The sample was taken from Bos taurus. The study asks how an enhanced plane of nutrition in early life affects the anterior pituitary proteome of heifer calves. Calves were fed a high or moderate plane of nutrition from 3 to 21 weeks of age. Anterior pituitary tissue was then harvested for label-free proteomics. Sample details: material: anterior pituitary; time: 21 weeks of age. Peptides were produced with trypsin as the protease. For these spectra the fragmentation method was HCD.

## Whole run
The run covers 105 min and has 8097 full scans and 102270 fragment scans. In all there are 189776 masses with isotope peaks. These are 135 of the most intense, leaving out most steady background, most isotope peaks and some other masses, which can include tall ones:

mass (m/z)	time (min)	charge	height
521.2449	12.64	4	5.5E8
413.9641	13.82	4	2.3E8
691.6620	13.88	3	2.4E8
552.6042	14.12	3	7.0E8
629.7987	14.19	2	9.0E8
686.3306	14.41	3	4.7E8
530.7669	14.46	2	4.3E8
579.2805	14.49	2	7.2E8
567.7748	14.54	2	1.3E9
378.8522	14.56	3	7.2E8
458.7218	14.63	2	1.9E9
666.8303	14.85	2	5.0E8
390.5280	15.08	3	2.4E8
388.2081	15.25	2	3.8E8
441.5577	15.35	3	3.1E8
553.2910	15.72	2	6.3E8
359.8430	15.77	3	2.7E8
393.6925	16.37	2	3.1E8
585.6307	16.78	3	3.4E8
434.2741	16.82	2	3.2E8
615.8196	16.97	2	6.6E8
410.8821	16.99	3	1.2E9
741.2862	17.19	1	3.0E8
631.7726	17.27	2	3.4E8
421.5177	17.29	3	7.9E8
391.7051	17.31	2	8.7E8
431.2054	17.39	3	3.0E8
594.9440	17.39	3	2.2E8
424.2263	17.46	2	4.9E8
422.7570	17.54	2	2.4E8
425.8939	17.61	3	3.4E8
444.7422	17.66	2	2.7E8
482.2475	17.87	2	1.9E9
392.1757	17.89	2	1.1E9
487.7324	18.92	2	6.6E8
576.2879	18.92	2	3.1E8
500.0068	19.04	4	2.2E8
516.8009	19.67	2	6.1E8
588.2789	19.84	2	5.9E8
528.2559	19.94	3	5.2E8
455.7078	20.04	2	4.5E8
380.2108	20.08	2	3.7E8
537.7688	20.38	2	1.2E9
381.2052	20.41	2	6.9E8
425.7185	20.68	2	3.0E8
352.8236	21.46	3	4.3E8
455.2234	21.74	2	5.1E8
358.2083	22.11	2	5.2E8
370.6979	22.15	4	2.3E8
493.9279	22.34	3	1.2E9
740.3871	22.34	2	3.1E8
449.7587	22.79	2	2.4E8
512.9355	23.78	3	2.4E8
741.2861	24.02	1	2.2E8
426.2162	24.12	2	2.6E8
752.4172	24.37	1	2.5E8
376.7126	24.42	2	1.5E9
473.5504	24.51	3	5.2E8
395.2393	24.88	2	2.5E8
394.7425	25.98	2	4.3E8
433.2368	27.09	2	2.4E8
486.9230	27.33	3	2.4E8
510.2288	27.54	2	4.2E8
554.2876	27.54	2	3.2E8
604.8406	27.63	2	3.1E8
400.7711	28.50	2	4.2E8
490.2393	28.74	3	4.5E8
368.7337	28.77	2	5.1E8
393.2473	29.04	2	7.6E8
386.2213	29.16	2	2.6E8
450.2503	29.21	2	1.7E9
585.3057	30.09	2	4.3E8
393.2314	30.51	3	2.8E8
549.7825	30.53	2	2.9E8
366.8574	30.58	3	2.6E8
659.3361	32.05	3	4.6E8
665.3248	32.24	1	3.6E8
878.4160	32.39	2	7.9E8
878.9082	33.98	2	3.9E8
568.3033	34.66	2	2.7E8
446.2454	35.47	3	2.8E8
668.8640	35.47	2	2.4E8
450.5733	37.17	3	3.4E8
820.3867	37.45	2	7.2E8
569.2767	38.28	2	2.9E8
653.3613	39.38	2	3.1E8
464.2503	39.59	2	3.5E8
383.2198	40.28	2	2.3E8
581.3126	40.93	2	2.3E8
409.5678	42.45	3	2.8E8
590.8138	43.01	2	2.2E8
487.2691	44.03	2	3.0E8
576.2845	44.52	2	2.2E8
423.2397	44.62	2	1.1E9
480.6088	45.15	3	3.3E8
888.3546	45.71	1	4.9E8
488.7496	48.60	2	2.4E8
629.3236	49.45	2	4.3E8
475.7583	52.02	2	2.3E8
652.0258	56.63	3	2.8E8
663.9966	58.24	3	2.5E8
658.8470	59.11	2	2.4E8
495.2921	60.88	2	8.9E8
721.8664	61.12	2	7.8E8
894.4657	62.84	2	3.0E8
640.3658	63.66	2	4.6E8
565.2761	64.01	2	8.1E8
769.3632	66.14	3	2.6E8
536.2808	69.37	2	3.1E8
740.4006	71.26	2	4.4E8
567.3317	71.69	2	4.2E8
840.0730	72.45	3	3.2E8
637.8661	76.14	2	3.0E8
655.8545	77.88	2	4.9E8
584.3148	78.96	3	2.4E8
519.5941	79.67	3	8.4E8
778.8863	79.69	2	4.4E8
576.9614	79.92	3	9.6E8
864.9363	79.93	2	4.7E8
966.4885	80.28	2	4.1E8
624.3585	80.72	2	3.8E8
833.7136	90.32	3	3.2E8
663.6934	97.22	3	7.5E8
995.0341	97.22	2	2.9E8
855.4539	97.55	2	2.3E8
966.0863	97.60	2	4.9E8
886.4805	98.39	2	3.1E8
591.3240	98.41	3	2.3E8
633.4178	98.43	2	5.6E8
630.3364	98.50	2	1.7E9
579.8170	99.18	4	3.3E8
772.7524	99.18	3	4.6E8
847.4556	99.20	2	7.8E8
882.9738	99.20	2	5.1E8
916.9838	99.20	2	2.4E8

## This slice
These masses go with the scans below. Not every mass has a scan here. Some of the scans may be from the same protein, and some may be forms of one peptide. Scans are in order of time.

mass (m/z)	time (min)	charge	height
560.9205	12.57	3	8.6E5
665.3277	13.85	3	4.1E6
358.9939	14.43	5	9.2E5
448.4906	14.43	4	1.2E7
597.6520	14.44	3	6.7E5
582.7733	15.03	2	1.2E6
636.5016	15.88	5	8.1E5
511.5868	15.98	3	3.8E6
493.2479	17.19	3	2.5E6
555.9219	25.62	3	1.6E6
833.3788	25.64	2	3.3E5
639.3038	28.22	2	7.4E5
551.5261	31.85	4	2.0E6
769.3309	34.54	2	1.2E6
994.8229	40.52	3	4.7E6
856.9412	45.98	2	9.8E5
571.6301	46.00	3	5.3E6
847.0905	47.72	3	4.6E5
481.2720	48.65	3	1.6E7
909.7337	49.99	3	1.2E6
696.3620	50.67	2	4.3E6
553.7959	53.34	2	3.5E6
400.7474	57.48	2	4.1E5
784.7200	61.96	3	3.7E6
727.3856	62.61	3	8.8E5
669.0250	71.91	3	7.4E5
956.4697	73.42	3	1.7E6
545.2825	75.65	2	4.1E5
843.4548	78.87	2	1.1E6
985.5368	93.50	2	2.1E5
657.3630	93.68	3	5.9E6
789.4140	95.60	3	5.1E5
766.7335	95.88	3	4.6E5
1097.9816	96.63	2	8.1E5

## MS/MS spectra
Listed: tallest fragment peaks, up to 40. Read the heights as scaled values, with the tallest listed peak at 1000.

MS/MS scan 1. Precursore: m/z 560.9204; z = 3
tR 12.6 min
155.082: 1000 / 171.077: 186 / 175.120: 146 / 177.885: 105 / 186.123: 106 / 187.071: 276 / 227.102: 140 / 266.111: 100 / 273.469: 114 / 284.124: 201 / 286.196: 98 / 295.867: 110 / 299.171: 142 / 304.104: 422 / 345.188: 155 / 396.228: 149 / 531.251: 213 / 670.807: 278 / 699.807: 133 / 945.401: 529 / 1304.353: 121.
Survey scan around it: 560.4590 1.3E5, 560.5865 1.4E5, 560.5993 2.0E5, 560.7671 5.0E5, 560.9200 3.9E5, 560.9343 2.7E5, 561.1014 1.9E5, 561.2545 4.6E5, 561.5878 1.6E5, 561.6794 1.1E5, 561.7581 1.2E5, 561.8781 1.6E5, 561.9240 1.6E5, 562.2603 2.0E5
Fragment annotation:
m/z 175.12: y1 +R
m/z 345.19: y3 +P[+15.9949]G
m/z 531.25: y5 +GE
m/z 670.81: y13^2
m/z 155.08: b2 +GP
m/z 284.12: b3 +E
m/z 266.11: b3-H2O
m/z 171.08: internal-P[+15.9949]G
m/z 186.12: internal-GK
m/z 187.07: internal-EG
m/z 227.10: internal-PE
m/z 299.17: internal-P[+15.9949]GK
Match: GPEGPP[+15.9949]GKP[+15.9949]GEDGEP[+15.9949]GR
Estimated probability: 35%
Runners-up: none

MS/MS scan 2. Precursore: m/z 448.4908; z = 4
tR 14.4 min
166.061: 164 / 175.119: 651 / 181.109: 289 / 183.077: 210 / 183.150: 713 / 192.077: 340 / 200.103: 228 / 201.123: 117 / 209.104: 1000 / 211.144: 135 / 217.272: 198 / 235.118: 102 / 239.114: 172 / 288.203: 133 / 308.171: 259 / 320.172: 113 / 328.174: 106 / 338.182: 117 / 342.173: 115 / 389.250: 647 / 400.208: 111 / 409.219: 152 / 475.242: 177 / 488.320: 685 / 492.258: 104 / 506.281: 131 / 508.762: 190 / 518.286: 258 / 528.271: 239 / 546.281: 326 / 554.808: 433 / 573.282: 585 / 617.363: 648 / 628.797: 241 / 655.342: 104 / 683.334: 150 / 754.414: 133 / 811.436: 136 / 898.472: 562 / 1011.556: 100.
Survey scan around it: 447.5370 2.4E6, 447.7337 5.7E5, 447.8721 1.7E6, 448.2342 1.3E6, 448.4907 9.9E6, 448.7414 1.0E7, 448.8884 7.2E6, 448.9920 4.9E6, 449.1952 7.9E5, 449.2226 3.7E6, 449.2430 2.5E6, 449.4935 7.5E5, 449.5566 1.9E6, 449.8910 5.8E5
Fragment annotation:
m/z 175.12: y1 +R
m/z 288.20: y2 +L
m/z 389.25: y3 +T
m/z 488.32: y4 +V
m/z 617.36: y5 +E
m/z 754.41: y6 +H
m/z 811.44: y7 +G
m/z 898.47: y8 +S
m/z 1011.56: y9 +I
m/z 506.28: y9^2
m/z 554.81: y10^2 +P
m/z 209.10: b2 +AH
m/z 308.17: b3 +V
m/z 409.22: b4 +T
m/z 546.28: b5 +H
m/z 683.33: b6 +H
m/z 342.17: b6^2
m/z 528.27: b5-H2O
m/z 181.11: a2
m/z 518.29: a5
m/z 655.34: a6
m/z 183.15: internal-PI-CO
m/z 201.12: internal-VT
m/z 211.14: internal-PI
m/z 235.12: internal-HP
m/z 239.11: internal-TH
m/z 320.17: internal-HVT-H2O
m/z 338.18: internal-HVT
m/z 475.24: internal-HVTH
m/z 492.26: internal-PISGH
Match: AHVTHHPISGHEVTLR
Estimated probability: 99%
Runners-up: none

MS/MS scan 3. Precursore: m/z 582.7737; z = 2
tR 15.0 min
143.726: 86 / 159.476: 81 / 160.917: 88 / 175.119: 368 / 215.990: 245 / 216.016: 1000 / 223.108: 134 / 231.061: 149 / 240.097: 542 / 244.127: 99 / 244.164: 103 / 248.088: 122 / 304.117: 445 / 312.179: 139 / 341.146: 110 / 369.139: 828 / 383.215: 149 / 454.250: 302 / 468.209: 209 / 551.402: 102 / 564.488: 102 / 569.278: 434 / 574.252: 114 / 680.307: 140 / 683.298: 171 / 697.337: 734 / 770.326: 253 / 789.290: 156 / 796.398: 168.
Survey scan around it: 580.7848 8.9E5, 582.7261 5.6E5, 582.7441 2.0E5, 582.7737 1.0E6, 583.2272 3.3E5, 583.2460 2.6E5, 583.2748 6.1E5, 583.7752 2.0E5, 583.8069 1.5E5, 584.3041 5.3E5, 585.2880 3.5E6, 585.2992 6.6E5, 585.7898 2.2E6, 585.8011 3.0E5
Fragment annotation:
m/z 175.12: y1 +R
m/z 312.18: y2 +H
m/z 383.22: y3 +A
m/z 454.25: y4 +A
m/z 569.28: y5 +D
m/z 697.34: y6 +Q
m/z 796.40: y7 +V
m/z 240.10: b2 +[-17.0265]-QQ
m/z 369.14: b3 +E
m/z 468.21: b4 +V
m/z 680.31: y6-NH3
m/z 341.15: a3
Match: [-17.0265]-QQEVQDAAHR
Estimated probability: 99%
Runners-up: none

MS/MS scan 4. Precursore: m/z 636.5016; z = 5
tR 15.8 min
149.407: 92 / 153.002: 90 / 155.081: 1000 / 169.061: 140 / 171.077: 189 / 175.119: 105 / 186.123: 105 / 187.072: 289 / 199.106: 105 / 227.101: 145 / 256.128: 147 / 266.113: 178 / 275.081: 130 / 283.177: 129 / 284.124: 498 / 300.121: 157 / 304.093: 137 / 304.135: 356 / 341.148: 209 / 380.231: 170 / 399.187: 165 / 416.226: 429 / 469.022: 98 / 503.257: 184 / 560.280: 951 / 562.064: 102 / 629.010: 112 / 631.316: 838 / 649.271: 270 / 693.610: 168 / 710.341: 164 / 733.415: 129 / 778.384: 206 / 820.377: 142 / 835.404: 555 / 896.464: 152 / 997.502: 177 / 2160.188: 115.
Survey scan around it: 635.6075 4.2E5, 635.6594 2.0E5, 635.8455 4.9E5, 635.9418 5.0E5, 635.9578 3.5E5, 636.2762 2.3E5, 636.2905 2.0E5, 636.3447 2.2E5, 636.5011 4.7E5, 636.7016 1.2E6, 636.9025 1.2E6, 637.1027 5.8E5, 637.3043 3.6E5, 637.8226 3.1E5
Fragment annotation:
m/z 175.12: y1 +R
m/z 416.23: y4 +P[+15.9949]GA
m/z 503.26: y5 +S
m/z 560.28: y6 +G
m/z 631.32: y7 +A
m/z 778.38: y8 +F
m/z 835.40: y9 +G
m/z 155.08: b2 +GP
m/z 284.12: b3 +E
m/z 341.15: b4 +G
m/z 266.11: b3-H2O
m/z 256.13: a3
m/z 169.06: internal-EG-H2O
m/z 171.08: internal-P[+15.9949]G
m/z 186.12: internal-GK
m/z 187.07: internal-EG
m/z 199.11: internal-PE-CO
m/z 227.10: internal-PE
m/z 300.12: internal-P[+15.9949]GE
m/z 399.19: internal-P[+15.9949]GEV
Match: GPEGPP[+15.9949]GKP[+15.9949]GEDGEPGRNGKP[+15.9949]GEVGFAGSP[+15.9949]GAR
Estimated probability: 10%
Runners-up: GPEGPPGKP[+15.9949]GEDGEP[+15.9949]GRNGKP[+15.9949]GEVGFAGSP[+15.9949]GAR (10%); GPEGPP[+15.9949]GKPGEDGEP[+15.9949]GRNGKP[+15.9949]GEVGFAGSP[+15.9949]GAR (10%); GPEGPP[+15.9949]GKP[+15.9949]GEDGEP[+15.9949]GRNGKPGEVGFAGSP[+15.9949]GAR (10%)

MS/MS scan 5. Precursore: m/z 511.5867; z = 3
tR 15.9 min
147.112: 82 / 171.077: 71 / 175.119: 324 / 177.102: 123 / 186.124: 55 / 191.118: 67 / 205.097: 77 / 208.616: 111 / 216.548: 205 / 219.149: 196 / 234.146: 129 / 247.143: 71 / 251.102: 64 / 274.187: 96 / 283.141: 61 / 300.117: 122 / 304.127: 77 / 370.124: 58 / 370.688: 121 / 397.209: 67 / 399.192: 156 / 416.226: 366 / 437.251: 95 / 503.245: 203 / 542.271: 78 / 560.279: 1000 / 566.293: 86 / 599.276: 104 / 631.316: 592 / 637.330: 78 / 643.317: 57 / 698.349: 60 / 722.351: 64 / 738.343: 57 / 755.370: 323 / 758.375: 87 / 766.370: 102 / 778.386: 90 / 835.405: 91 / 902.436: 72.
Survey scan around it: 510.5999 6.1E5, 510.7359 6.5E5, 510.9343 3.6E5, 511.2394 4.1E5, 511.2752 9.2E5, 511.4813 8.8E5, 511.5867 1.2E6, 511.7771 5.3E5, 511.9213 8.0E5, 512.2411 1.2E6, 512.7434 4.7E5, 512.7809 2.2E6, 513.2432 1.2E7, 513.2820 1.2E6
Fragment annotation:
m/z 175.12: y1 +R
m/z 416.23: y4 +P[+15.9949]GA
m/z 208.62: y4^2
m/z 560.28: y6 +GS
m/z 631.32: y7 +A
m/z 778.39: y8 +F
m/z 835.41: y9 +G
m/z 599.28: b6
m/z 698.35: b7 +V
m/z 755.37: b8 +G
m/z 902.44: b9 +F
m/z 542.27: y6-H2O
m/z 283.14: b3-NH3
m/z 738.34: b8-NH3
m/z 171.08: internal-P[+15.9949]G
m/z 177.10: internal-GF-CO
m/z 186.12: internal-GK
m/z 205.10: internal-GF
m/z 300.12: internal-P[+15.9949]GE
Match: NGKP[+15.9949]GEVGFAGSP[+15.9949]GAR
Estimated probability: 40%
Runners-up: none

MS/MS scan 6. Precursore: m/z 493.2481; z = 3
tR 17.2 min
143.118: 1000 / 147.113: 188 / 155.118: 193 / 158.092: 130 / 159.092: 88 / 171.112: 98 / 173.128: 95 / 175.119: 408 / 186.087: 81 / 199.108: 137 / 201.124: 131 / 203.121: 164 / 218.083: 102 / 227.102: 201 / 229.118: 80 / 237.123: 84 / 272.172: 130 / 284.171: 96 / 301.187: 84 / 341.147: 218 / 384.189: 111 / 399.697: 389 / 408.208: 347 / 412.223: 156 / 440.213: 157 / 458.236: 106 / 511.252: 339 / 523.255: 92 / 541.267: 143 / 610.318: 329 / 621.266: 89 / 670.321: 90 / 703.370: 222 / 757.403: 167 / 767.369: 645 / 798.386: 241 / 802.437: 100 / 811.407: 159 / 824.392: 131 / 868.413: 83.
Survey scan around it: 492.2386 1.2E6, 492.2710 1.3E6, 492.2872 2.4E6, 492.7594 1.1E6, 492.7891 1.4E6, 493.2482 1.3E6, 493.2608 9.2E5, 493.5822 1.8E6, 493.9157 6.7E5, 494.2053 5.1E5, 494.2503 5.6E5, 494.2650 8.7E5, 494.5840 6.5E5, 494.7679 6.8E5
Fragment annotation:
m/z 147.11: y1 +K
m/z 284.17: y2 +H
m/z 412.22: y3 +Q
m/z 541.27: y4 +E
m/z 670.32: y5 +E
m/z 767.37: y6 +P
m/z 384.19: y6^2
m/z 868.41: y7 +T
m/z 171.11: b1 +[+57.0215]-L
m/z 511.25: b4 +PEN
m/z 610.32: b5 +V
m/z 523.26: y4-H2O
m/z 143.12: a1
m/z 173.13: internal-VT-CO
m/z 199.11: internal-TP
m/z 201.12: internal-VT
m/z 227.10: internal-PE
m/z 341.15: internal-PEN
m/z 440.21: internal-PENV
Match: [+57.0215]-LPENVTPEEQHK
Estimated probability: 90%
Runners-up: none

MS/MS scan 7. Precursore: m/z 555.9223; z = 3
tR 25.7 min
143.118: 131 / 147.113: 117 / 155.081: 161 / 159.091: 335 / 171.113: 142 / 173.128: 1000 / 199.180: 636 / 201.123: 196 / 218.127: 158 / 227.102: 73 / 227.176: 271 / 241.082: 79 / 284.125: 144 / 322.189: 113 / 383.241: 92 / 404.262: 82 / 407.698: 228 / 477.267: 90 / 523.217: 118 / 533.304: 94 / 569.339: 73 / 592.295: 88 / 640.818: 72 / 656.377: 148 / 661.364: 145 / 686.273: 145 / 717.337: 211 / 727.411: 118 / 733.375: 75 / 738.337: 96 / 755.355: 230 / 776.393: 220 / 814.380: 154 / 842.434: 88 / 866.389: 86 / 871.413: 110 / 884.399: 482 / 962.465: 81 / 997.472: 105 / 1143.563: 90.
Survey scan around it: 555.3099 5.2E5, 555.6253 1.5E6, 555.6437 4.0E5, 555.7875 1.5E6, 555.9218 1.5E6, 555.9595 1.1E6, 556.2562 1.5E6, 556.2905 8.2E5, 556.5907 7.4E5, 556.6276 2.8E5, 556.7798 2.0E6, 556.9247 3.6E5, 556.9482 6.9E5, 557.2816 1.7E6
Fragment annotation:
m/z 147.11: y1 +K
m/z 404.26: y3 +TR
m/z 533.30: y4 +E
m/z 661.36: y5 +Q
m/z 776.39: y6 +D
m/z 962.47: y7 +W
m/z 241.08: b2-NH3
m/z 523.22: b5-H2O
m/z 686.27: b6-H2O
m/z 284.13: internal-EGP
m/z 159.09: immonium W
Match: QEGPEYWDQETRK
Estimated probability: 99%
Runners-up: none
Likely interfering peptide: TVAIHSDVDASSVHVK [z=3] - b2 201.12, y3 383.24, y5 569.34, y6 656.38, y7 727.41, y8 842.43, y11 1143.56

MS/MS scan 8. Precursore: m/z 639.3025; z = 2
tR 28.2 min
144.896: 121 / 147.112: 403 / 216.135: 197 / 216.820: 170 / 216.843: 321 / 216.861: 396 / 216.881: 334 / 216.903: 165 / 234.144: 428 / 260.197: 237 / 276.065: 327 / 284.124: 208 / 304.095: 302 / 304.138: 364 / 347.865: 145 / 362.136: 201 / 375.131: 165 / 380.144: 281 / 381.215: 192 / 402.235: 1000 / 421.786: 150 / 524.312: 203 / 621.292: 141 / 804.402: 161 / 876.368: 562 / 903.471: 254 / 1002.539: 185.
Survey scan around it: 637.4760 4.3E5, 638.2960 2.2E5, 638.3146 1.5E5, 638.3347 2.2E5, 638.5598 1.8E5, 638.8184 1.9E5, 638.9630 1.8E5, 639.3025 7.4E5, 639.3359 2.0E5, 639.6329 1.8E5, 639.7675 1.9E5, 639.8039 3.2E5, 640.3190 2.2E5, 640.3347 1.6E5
Fragment annotation:
m/z 147.11: y1 +K
m/z 234.14: y2 +S
m/z 402.24: y4 +PA
m/z 804.40: y7 +MRD
m/z 903.47: y8 +V
m/z 1002.54: y9 +V
m/z 276.07: b2 +DC[+57.0215]
m/z 375.13: b3 +V
m/z 876.37: b7
m/z 216.14: y2-H2O
m/z 284.12: internal-DPA
Match: DC[+57.0215]VVMRDPASK
Estimated probability: 99%
Runners-up: none

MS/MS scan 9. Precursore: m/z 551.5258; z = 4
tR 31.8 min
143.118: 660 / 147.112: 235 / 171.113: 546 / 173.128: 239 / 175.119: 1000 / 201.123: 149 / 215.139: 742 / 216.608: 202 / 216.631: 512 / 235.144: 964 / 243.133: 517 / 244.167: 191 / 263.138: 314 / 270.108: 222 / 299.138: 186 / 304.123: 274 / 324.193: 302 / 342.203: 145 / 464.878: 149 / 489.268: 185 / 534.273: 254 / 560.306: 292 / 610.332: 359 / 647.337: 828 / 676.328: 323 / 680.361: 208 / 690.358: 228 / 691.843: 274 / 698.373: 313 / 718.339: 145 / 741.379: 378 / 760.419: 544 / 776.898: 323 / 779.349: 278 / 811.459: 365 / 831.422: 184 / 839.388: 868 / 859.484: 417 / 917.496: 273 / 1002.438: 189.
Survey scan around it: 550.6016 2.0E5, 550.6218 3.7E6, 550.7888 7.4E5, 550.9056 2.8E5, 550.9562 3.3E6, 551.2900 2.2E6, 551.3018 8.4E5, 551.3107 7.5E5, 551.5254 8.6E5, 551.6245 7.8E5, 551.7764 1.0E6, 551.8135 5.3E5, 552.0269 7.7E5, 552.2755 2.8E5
Fragment annotation:
m/z 147.11: y1 +K
m/z 610.33: y5
m/z 464.88: y14^3
m/z 698.37: b6
m/z 811.46: b7 +I
m/z 680.36: b6-H2O
Match: KPEELTIPGDAGGPC[+57.0215]APHTQK
Estimated probability: 60%
Runners-up: none

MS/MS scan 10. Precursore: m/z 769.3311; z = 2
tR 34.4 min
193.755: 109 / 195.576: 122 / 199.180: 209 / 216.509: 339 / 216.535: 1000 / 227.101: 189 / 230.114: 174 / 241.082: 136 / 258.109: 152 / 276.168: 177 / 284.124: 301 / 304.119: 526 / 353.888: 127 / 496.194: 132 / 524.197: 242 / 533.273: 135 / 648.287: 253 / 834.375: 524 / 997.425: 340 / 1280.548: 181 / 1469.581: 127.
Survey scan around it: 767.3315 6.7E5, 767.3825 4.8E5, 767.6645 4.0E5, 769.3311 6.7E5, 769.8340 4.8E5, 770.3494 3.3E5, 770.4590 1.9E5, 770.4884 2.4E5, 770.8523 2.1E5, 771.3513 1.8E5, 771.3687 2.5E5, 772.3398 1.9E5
Against scan 7, this peptide measures about 128.10 Da lighter. Moved by the same mass: scan 7's y3 to 276.17 (y2 here), y5 to 533.27 (y4 here), y6 to 648.29 (y5 here), y7 to 834.38 (y6 here).
Fragment annotation:
m/z 276.17: y2 +TR
m/z 533.27: y4 +QE
m/z 648.29: y5 +D
m/z 834.38: y6 +W
m/z 997.43: y7 +Y
m/z 1280.55: y10 +GPE
m/z 258.11: b2 +QE
m/z 241.08: b2-NH3
m/z 524.20: b5-NH3
m/z 230.11: a2
m/z 227.10: internal-PE
m/z 284.12: internal-EGP
Match: QEGPEYWDQETR
Estimated probability: 99%
Runners-up: none

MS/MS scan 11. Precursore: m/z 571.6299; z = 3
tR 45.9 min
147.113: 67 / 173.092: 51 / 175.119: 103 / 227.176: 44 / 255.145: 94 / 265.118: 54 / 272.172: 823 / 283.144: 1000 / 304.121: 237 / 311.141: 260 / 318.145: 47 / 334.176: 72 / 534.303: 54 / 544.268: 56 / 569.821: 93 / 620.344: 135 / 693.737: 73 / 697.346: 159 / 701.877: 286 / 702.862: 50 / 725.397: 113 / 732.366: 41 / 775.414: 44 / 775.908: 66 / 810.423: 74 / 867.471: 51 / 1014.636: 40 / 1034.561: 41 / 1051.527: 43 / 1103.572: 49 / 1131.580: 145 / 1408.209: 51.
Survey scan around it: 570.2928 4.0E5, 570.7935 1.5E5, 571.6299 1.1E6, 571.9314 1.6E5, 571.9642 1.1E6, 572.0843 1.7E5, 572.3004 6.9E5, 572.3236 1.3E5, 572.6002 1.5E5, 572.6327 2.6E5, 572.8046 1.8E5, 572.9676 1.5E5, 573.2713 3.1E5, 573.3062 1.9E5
Fragment annotation:
m/z 175.12: y1 +R
m/z 272.17: y2 +P
m/z 725.40: y7
m/z 534.30: y10^2 +VSR
m/z 569.82: y11^2 +A
m/z 620.34: y12^2 +T
m/z 701.88: y13^2 +Y
m/z 775.41: y14^2 +F
m/z 311.14: b2 +YF
m/z 255.15: y2-NH3
m/z 283.14: a2
m/z 173.09: internal-TA
m/z 265.12: internal-YT
m/z 775.91: y14^2+i
Match: YFYTAVSRPGLGEPR
Estimated probability: 99%
Runners-up: none

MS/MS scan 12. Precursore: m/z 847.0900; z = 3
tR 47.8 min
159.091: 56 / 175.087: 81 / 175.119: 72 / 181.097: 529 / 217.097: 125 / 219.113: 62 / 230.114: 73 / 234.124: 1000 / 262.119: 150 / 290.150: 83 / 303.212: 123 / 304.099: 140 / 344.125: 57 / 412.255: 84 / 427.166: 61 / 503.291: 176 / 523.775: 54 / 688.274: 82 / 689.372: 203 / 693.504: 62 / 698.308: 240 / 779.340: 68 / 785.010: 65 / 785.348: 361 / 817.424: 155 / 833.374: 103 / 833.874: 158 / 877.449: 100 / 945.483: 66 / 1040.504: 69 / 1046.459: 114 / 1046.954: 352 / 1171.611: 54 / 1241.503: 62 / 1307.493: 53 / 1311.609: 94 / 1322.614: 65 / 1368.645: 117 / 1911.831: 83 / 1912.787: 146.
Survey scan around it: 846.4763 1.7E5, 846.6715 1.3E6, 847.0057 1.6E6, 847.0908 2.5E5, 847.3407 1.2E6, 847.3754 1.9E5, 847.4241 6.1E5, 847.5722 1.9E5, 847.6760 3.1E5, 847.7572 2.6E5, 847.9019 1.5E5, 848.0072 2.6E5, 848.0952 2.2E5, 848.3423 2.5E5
Fragment annotation:
m/z 175.12: y1 +R
m/z 689.37: y5
m/z 877.45: y7 +ST
m/z 1040.50: y8 +Y
m/z 1311.61: y11 +PSS
m/z 1368.65: y12 +G
m/z 412.26: b4
m/z 1171.61: b11
m/z 159.09: immonium W
Match: KPSVPAQTQAYGPSSYSTQTWVR
Estimated probability: 90%
Runners-up: none

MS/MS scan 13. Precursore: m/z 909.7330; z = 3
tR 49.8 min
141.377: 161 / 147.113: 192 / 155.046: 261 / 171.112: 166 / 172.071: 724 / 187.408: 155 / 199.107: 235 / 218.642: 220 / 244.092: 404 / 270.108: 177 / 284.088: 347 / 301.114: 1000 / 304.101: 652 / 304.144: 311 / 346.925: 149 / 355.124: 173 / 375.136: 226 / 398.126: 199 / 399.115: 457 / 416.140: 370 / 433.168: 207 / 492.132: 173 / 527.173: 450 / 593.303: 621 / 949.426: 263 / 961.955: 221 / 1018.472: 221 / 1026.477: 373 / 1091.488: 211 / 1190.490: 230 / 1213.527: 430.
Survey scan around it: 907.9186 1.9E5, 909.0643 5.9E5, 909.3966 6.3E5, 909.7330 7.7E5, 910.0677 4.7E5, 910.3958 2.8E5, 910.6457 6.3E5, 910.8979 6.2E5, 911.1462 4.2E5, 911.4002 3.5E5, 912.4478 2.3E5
Fragment annotation:
m/z 147.11: y1 +K
m/z 593.30: y5
m/z 949.43: y9
m/z 961.96: y17^2
m/z 1091.49: y19^2 +MQ
m/z 172.07: b2 +NG
m/z 301.11: b3 +E
m/z 416.14: b4 +D
m/z 155.05: b2-NH3
m/z 284.09: b3-NH3
m/z 398.13: b4-H2O
m/z 399.12: b4-NH3
m/z 527.17: b5-NH3
m/z 244.09: internal-DQ
Match: NGEDQMQDMELVETRPSGDGNFQK as its M+2 isotope
Estimated probability: 85%
Runners-up: none

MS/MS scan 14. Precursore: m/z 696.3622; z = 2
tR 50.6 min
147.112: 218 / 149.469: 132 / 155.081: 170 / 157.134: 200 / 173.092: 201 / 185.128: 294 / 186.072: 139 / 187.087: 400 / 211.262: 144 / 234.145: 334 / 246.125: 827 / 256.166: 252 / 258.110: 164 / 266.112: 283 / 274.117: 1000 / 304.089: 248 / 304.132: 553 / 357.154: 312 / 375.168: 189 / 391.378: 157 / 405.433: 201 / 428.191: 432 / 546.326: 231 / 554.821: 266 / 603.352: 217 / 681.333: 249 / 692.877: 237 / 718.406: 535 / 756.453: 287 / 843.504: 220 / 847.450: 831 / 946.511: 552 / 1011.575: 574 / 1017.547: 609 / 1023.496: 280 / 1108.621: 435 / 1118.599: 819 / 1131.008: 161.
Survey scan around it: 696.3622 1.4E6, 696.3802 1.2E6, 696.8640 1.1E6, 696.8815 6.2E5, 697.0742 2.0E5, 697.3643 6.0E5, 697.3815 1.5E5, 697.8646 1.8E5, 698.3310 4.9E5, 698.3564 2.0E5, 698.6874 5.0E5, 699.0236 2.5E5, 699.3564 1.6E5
Fragment annotation:
m/z 147.11: y1 +K
m/z 234.15: y2 +S
m/z 546.33: y5 +AQI
m/z 718.41: y7 +TA
m/z 847.45: y8 +E
m/z 946.51: y9 +V
m/z 1017.55: y10 +A
m/z 1118.60: y11 +T
m/z 274.12: b2 +SW
m/z 375.17: b3 +T
m/z 357.15: b3-H2O
m/z 428.19: b4-H2O
m/z 246.13: a2
m/z 155.08: internal-TA-H2O
m/z 173.09: internal-TA
Match: SWTAVETAAQISK
Estimated probability: 99%
Runners-up: none

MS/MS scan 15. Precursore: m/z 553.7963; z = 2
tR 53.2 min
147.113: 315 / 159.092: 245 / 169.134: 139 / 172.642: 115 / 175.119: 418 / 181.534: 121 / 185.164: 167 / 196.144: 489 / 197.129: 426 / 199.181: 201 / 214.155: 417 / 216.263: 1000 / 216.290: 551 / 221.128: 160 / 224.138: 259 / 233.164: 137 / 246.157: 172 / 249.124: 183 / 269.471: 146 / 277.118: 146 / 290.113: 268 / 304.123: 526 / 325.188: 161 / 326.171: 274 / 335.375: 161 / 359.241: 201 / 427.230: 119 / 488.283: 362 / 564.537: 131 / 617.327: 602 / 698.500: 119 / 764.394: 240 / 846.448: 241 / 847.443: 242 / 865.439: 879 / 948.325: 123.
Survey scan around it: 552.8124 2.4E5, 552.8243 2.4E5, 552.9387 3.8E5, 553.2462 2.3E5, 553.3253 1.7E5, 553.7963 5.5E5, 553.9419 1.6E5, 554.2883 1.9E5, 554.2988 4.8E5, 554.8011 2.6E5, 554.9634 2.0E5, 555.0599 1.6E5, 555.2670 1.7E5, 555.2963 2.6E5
Fragment annotation:
m/z 175.12: y1 +R
m/z 246.16: y2 +A
m/z 359.24: y3 +I
m/z 488.28: y4 +E
m/z 617.33: y5 +E
m/z 764.39: y6 +F
m/z 865.44: y7 +T
m/z 847.44: y7-H2O
m/z 224.14: b2-H2O
m/z 325.19: b3-H2O
m/z 326.17: b3-NH3
m/z 214.16: a2
m/z 221.13: internal-TF-CO
m/z 249.12: internal-TF
m/z 277.12: internal-FE
Match: QLTFEEIAR
Estimated probability: 99%
Runners-up: none

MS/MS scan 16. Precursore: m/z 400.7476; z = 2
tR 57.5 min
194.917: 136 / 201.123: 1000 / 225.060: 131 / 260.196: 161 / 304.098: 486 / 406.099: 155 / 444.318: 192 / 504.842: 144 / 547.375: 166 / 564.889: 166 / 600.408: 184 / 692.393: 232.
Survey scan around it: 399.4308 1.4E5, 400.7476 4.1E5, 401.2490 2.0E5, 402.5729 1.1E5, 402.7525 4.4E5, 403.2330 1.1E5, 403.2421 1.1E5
Fragment annotation: none
Match: not identified

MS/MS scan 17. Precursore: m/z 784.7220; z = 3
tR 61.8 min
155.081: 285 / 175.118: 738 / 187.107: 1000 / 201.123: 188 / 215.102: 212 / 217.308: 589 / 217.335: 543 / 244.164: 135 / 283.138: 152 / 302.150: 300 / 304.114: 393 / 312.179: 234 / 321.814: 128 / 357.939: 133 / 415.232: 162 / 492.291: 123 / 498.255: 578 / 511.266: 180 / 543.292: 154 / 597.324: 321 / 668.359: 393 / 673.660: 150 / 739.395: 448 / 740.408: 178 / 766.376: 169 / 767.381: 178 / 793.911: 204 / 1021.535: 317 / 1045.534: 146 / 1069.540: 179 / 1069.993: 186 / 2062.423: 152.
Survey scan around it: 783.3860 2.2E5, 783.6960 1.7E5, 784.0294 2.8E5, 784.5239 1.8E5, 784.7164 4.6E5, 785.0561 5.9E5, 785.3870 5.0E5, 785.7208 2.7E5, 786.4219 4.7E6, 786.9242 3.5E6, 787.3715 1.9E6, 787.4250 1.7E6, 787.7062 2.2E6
Fragment annotation:
m/z 175.12: y1 +R
m/z 312.18: y2 +H
m/z 498.26: y3 +W
m/z 597.32: y4 +V
m/z 668.36: y5 +A
m/z 739.40: y6 +A
m/z 1021.54: y9 +PGQ
m/z 511.27: y9^2
m/z 1069.54: y20^2
m/z 215.10: b2 +DV
m/z 187.11: a2
m/z 155.08: internal-PG
m/z 283.14: internal-PGQ
m/z 302.15: internal-PGF
m/z 415.23: internal-PGFL
m/z 543.29: internal-PGFLQ
Match: DVPGFLQQSQSSGPGQAAVWHR
Estimated probability: 90%
Runners-up: none

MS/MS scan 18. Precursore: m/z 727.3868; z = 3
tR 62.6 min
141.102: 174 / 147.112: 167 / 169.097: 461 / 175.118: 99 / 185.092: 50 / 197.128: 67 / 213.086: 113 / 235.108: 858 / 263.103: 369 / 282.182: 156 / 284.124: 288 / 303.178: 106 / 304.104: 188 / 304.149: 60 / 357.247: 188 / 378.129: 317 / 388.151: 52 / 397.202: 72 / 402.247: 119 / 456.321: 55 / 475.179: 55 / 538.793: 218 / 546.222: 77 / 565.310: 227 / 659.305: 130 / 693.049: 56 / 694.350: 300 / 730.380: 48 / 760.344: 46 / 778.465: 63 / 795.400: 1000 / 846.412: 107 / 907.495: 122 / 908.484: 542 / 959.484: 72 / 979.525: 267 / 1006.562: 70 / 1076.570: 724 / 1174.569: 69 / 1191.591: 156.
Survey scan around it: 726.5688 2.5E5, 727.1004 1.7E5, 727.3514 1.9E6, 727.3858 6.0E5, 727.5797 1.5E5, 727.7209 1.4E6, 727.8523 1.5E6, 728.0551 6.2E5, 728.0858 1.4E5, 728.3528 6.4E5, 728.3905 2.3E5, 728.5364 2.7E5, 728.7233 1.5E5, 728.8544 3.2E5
Fragment annotation:
m/z 147.11: y1 +K
m/z 357.25: y3 +PL
m/z 456.32: y4 +V
m/z 778.47: y7 +GHQ
m/z 907.50: y8 +E
m/z 1006.56: y9 +V
m/z 846.41: b7
m/z 959.48: b8 +I
m/z 1174.57: b10 +SQ
m/z 197.13: a2
Match: [-17.0265]-QINQEHLISQVEGHQVPLK
Estimated probability: 90%
Runners-up: none
Likely interfering peptide: DFDPALTEYVQR [z=2] - y1 175.12, b2 263.10, y2 303.18, b3 378.13, y3 402.25, b4 475.18, y4 565.31, y5 694.35, b7 760.34, y6 795.40, y7 908.48, y9 1076.57, y10 1191.59

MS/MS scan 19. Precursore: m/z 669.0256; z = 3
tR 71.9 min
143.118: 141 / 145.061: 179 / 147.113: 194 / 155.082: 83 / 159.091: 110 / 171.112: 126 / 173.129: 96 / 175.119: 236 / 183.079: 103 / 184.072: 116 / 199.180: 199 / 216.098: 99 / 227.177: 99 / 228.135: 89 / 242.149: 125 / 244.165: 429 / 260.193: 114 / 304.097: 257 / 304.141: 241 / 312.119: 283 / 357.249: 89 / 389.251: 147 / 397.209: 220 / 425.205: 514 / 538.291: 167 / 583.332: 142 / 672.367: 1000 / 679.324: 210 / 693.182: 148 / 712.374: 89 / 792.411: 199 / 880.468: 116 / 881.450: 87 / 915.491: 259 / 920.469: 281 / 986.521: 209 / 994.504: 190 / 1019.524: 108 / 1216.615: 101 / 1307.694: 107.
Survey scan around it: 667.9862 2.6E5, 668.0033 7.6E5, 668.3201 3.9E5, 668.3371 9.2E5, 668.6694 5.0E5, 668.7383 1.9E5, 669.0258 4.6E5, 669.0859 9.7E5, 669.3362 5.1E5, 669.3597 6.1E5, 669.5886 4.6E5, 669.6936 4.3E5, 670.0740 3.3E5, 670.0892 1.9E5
Fragment annotation:
m/z 175.12: y1 +R
m/z 389.25: y3 +TL
m/z 672.37: y6 +PAD
m/z 915.49: y9 +GSV
m/z 986.52: y10 +A
m/z 679.32: b5
m/z 792.41: b6 +L
m/z 920.47: b7 +Q
m/z 1019.52: b8 +V
m/z 1216.62: b11-H2O
m/z 216.10: internal-AGS
m/z 228.14: internal-VAG
m/z 159.09: immonium W
Match: NHLQWLQVAGSVPADTLR
Estimated probability: 90%
Runners-up: none

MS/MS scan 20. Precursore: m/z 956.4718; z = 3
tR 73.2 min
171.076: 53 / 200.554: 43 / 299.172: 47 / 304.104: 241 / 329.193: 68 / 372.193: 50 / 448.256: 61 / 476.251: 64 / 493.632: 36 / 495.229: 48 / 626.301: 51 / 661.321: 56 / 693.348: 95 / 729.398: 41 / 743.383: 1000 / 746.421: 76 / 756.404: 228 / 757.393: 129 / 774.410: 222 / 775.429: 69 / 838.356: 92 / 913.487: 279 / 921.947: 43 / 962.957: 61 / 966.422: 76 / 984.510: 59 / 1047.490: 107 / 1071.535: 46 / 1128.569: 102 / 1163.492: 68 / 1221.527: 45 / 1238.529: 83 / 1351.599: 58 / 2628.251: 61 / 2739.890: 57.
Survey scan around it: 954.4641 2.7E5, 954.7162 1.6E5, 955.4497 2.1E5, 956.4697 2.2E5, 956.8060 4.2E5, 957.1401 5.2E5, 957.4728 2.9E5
Fragment annotation:
m/z 329.19: y3 +GPR
m/z 743.38: y7
m/z 372.19: y7^2
m/z 913.49: y9 +GI
m/z 984.51: y10 +A
m/z 1071.54: y11 +S
m/z 1128.57: y12 +G
m/z 693.35: y14^2 +EQ
m/z 1047.49: y22^2
m/z 476.25: b5
m/z 661.32: b7 +QG
m/z 774.41: b8 +L
m/z 756.40: b8-H2O
m/z 757.39: b8-NH3
m/z 448.26: a5
m/z 171.08: internal-P[+15.9949]G
Match: GFTGLQGLP[+15.9949]GP[+15.9949]P[+15.9949]GPTGEQGSAGIP[+15.9949]GPFGPR
Estimated probability: 15%
Runners-up: GFTGLQGLP[+15.9949]GPP[+15.9949]GP[+15.9949]TGEQGSAGIP[+15.9949]GPFGPR (15%)

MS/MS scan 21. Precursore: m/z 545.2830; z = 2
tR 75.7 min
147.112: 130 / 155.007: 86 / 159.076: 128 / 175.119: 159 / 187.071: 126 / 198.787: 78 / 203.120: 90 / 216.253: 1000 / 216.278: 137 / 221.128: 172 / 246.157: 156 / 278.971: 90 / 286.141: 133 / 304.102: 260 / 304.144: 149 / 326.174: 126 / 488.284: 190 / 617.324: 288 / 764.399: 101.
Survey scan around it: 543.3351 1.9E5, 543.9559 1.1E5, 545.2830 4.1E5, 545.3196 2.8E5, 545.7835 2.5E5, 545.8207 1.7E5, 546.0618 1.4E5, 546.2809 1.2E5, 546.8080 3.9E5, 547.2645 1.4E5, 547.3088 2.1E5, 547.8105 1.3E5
Against scan 15, the neutral mass is about 17.03 Da lighter. Shared peaks include that scan's y1, y2, y4, y5 and y6.
Fragment annotation:
m/z 175.12: y1 +R
m/z 246.16: y2 +A
m/z 488.28: y4 +EI
m/z 617.32: y5 +E
m/z 764.40: y6 +F
m/z 326.17: b3 +[-17.0265]-QLT
Match: [-17.0265]-QLTFEEIAR
Estimated probability: 99%
Runners-up: none

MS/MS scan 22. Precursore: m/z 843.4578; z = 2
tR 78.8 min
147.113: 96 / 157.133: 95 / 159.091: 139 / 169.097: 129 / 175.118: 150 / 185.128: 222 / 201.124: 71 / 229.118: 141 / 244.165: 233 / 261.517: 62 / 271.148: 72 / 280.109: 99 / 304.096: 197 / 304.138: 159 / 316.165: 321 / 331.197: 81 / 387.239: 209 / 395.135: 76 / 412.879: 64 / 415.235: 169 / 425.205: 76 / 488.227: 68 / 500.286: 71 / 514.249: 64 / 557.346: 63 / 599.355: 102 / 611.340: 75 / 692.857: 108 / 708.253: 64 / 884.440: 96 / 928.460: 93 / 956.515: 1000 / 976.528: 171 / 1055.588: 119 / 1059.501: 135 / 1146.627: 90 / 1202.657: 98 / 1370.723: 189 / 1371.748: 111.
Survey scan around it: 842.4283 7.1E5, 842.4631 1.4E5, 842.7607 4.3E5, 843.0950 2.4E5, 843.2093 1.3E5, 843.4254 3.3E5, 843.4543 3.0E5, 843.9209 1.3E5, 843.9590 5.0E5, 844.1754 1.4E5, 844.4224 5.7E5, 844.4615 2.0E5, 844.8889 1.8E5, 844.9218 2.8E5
Fragment annotation:
m/z 175.12: y1 +R
m/z 956.52: y8
m/z 1055.59: y9 +V
m/z 1202.66: y10 +F
m/z 1370.72: y12 +PA
m/z 185.13: b2 +IA
m/z 316.17: b3 +M
m/z 157.13: a2
m/z 415.24: internal-PAFV
Match: IAMPAFVPTQQDVLR
Estimated probability: 90%
Runners-up: none

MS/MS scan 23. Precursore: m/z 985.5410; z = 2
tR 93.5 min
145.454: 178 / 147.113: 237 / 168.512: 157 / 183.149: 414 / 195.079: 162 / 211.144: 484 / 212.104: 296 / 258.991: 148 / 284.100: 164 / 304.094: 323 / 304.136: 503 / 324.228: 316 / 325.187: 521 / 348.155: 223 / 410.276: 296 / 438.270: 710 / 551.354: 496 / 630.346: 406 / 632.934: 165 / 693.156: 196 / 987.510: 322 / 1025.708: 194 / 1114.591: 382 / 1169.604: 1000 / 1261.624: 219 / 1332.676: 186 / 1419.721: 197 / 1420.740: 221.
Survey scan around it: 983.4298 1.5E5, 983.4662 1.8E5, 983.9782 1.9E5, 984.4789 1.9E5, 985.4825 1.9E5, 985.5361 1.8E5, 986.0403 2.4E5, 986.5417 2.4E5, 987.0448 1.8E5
Fragment annotation:
m/z 147.11: y1 +K
m/z 1114.59: y9
m/z 1332.68: y11 +AF
m/z 1419.72: y12 +S
m/z 211.14: b2 +IP
m/z 325.19: b3 +N
m/z 438.27: b4 +I
m/z 551.35: b5 +L
m/z 183.15: a2
m/z 410.28: a4
Match: IPNILSAFPHLQEYTVK
Estimated probability: 90%
Runners-up: none

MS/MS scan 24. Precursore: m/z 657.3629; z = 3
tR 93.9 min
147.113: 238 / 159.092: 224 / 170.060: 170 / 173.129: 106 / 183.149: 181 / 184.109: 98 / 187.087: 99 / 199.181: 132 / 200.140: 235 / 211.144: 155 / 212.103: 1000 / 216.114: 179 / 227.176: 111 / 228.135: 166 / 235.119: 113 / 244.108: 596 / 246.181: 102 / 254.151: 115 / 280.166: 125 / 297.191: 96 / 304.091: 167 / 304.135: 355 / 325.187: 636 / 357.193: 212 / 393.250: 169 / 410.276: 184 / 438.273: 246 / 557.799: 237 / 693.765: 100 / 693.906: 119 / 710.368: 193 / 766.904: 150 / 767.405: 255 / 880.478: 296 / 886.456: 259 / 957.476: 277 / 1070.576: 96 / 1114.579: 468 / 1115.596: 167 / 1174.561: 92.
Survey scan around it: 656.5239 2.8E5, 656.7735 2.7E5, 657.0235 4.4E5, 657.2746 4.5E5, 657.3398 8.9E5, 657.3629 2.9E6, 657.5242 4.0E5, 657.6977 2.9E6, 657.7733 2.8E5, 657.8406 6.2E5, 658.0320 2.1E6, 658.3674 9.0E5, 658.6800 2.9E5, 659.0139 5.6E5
Same neutral mass as scan 23, in a different charge state and at about the same time. Recurring here: that scan's b2, b3, b4, y1 and y9.
Fragment annotation:
m/z 147.11: y1 +K
m/z 246.18: y2 +V
m/z 880.48: y7
m/z 1114.58: y9 +PH
m/z 557.80: y9^2
m/z 710.37: y12^2 +SAF
m/z 766.90: y13^2 +L
m/z 211.14: b2 +IP
m/z 325.19: b3 +N
m/z 438.27: b4 +I
m/z 183.15: a2
m/z 297.19: a3
m/z 410.28: a4
m/z 767.41: y13^2+i
Match: IPNILSAFPHLQEYTVK
Estimated probability: 99%
Runners-up: none

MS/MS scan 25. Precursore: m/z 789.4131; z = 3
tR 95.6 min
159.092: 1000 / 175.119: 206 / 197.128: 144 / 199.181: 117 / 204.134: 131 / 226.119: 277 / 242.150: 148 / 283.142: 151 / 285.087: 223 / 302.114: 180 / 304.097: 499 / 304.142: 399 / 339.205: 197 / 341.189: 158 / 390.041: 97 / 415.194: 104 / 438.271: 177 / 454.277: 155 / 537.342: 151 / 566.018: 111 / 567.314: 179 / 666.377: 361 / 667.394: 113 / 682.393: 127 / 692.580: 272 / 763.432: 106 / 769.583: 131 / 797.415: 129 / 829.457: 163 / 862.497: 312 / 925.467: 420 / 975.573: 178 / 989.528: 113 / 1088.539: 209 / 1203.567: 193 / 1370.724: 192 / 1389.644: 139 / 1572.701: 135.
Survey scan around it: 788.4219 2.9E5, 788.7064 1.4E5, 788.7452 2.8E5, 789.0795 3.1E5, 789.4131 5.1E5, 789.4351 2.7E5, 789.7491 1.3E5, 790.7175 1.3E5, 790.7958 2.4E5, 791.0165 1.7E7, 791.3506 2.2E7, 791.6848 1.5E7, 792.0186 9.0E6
Fragment annotation:
m/z 204.13: y2 +GK
m/z 341.19: y3 +H
m/z 454.28: y4 +L
m/z 682.39: y6 +LD
m/z 797.42: y7 +D
m/z 925.47: y9 +GA
m/z 1088.54: y10 +Y
m/z 1203.57: y11 +D
m/z 1389.64: y12 +W
m/z 197.13: b2 +VP
m/z 438.27: b4 +QL
m/z 537.34: b5 +V
m/z 666.38: b6 +E
m/z 763.43: b7 +P
m/z 862.50: b8 +V
m/z 975.57: b9 +L
m/z 226.12: internal-PQ
m/z 242.15: internal-QL
m/z 302.11: internal-WD
m/z 339.21: internal-PQL
m/z 415.19: internal-LWD
m/z 567.31: internal-PQLVE
m/z 159.09: immonium W
Match: VPQLVEPVLWDYGADLDLHGK as its M+2 isotope
Estimated probability: 98%
Runners-up: none

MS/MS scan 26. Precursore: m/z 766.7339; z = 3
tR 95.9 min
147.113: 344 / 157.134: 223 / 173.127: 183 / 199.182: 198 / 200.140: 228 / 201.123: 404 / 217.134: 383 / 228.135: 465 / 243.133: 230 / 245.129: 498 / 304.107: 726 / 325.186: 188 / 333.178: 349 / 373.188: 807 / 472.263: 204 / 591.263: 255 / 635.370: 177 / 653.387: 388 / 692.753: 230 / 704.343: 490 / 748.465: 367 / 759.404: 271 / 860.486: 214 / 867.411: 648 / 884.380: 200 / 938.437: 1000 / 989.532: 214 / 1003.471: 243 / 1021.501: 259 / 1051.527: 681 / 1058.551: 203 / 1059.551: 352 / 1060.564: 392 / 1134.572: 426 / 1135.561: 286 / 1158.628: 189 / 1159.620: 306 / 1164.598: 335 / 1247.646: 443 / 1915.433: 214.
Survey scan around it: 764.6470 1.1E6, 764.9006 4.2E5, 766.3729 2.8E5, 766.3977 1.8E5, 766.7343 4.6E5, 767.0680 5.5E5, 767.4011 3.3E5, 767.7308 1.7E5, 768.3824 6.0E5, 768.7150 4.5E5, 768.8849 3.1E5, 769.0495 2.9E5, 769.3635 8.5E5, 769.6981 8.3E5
Fragment annotation:
m/z 147.11: y1 +K
m/z 333.18: y3 +GE
m/z 591.26: y5 +EE
m/z 704.34: y6 +I
m/z 867.41: y7 +Y
m/z 938.44: y8 +A
m/z 1051.53: y9 +I
m/z 1164.60: y10 +L
m/z 1021.50: b10
m/z 1134.57: b11 +I
m/z 1247.65: b12 +L
m/z 1003.47: b10-H2O
Match: KFGISANDTSILIAYIEEGEK
Estimated probability: 90%
Runners-up: none

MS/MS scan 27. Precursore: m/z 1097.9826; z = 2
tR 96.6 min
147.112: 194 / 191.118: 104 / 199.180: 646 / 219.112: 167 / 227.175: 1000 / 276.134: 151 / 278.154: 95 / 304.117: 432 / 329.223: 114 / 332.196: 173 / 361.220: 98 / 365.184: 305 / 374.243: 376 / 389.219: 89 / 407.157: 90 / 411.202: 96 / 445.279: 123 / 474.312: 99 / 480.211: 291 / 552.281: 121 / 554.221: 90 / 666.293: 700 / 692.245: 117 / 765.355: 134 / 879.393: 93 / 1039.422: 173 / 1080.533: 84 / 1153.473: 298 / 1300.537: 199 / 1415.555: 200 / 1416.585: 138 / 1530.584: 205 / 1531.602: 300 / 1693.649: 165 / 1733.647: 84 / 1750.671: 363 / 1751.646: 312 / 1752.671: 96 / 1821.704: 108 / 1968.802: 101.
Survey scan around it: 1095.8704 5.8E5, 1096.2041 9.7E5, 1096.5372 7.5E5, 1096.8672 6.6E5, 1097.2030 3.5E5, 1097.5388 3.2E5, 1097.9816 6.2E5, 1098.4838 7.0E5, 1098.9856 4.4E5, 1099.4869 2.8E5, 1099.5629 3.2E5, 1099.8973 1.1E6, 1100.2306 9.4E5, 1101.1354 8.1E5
Fragment annotation:
m/z 147.11: y1 +K
m/z 278.15: y2 +M
m/z 365.18: y3 +S
m/z 480.21: y4 +D
m/z 666.29: y5 +W
m/z 765.36: y6 +V
m/z 879.39: y7 +N
m/z 1039.42: y8 +C[+57.0215]
m/z 1153.47: y9 +N
m/z 1300.54: y10 +F
m/z 1415.56: y11 +D
m/z 1530.58: y12 +D
m/z 1693.65: y13 +Y
m/z 1750.67: y14 +G
m/z 1821.70: y15 +A
m/z 1968.80: y16 +F
m/z 227.18: b2 +LL
m/z 374.24: b3 +F
m/z 445.28: b4 +A
m/z 1733.65: y14-NH3
m/z 199.18: a2
m/z 191.12: internal-FA-CO
m/z 219.11: internal-FA
m/z 276.13: internal-FAG
m/z 332.20: internal-LFA
m/z 389.22: internal-LFAG
m/z 407.16: internal-AGYD
Match: LLFAGYDDFNC[+57.0215]NVWDSMK
Estimated probability: 99%
Runners-up: none

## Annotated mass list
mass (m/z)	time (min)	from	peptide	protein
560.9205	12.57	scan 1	GPEGPP[+15.9949]GKP[+15.9949]GEDGEP[+15.9949]GR (only a guess)	COL5A2, if the peptide is right
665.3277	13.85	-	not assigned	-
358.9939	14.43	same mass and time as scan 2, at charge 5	AHVTHHPISGHEVTLR	MHC class I antigen (A0A7S6NKN4)
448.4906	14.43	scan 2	AHVTHHPISGHEVTLR	MHC class I antigen (A0A7S6NKN4)
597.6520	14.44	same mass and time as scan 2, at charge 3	AHVTHHPISGHEVTLR	MHC class I antigen (A0A7S6NKN4)
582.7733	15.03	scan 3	[-17.0265]-QQEVQDAAHR	TRIM25
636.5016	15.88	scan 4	GPEGPP[+15.9949]GKP[+15.9949]GEDGEPGRNGKP[+15.9949]GEVGFAGSP[+15.9949]GAR (only a guess)	COL5A2, if the peptide is right
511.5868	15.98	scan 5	NGKP[+15.9949]GEVGFAGSP[+15.9949]GAR (only a guess)	COL5A2, if the peptide is right
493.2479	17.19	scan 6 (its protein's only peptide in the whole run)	[+57.0215]-LPENVTPEEQHK	SERPINA3-6 (or a close relative) (rests on one peptide)
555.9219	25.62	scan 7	QEGPEYWDQETRK	MHC class I antigen (A0A7S6NKN4)
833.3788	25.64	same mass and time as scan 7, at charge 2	QEGPEYWDQETRK	MHC class I antigen (A0A7S6NKN4)
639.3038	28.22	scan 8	DC[+57.0215]VVMRDPASK	HNRNPA2B1
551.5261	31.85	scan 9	KPEELTIPGDAGGPC[+57.0215]APHTQK (uncertain)	TRIM25, if the peptide is right
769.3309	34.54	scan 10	QEGPEYWDQETR	MHC class I antigen (A0A7S6NKN4)
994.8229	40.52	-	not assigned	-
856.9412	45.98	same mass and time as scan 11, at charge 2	YFYTAVSRPGLGEPR	MHC class I antigen (A0A7S6NKN4)
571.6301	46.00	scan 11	YFYTAVSRPGLGEPR	MHC class I antigen (A0A7S6NKN4)
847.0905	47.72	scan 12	KPSVPAQTQAYGPSSYSTQTWVR	TNS3
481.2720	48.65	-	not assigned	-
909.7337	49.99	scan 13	NGEDQMQDMELVETRPSGDGNFQK as its M+2 isotope	MHC class I antigen (A0A7S6NKN4)
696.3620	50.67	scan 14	SWTAVETAAQISK	MHC class I antigen (A0A7S6NKN4)
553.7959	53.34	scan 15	QLTFEEIAR	PSMD13
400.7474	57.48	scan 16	not assigned	-
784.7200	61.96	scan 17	DVPGFLQQSQSSGPGQAAVWHR	PSMD13
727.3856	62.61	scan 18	[-17.0265]-QINQEHLISQVEGHQVPLK	TPRKB
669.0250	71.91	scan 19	NHLQWLQVAGSVPADTLR	HEXD
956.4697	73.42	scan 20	GFTGLQGLP[+15.9949]GP[+15.9949]P[+15.9949]GPTGEQGSAGIP[+15.9949]GPFGPR (only a guess)	COL5A2, if the peptide is right
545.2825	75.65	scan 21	[-17.0265]-QLTFEEIAR	PSMD13
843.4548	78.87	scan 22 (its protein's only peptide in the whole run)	IAMPAFVPTQQDVLR	GNA14 (rests on one peptide)
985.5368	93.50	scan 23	IPNILSAFPHLQEYTVK	GSTA4
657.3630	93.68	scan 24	IPNILSAFPHLQEYTVK	GSTA4
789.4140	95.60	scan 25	VPQLVEPVLWDYGADLDLHGK as its M+2 isotope	HEXD
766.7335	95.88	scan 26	KFGISANDTSILIAYIEEGEK	TPRKB
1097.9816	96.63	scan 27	LLFAGYDDFNC[+57.0215]NVWDSMK	GNB3

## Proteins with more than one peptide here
- Scans 2, 7, 10, 11, 13 and 14: 6 peptides of MHC class I antigen (A0A7S6NKN4). These scans cover residues 28-42, 75-87, 153-165, 208-223 and 241-264 of its 359 residues.
- Scans 15, 17 and 21: 2 peptides of 26S proteasome non-ATPase regulatory subunit 13 (PSMD13, Q5E964). These scans cover residues 3-24 and 290-298 of its 376 residues.
- Scans 18 and 26: 2 peptides of TP53RK binding protein (TPRKB, A0ABI0NLU8). These scans cover residues 95-134 of its 198 residues.
- Scans 19 and 25: 2 peptides of Hexosaminidase D (HEXD, A6QNR0). These scans cover residues 206-226 and 266-283 of its 346 residues.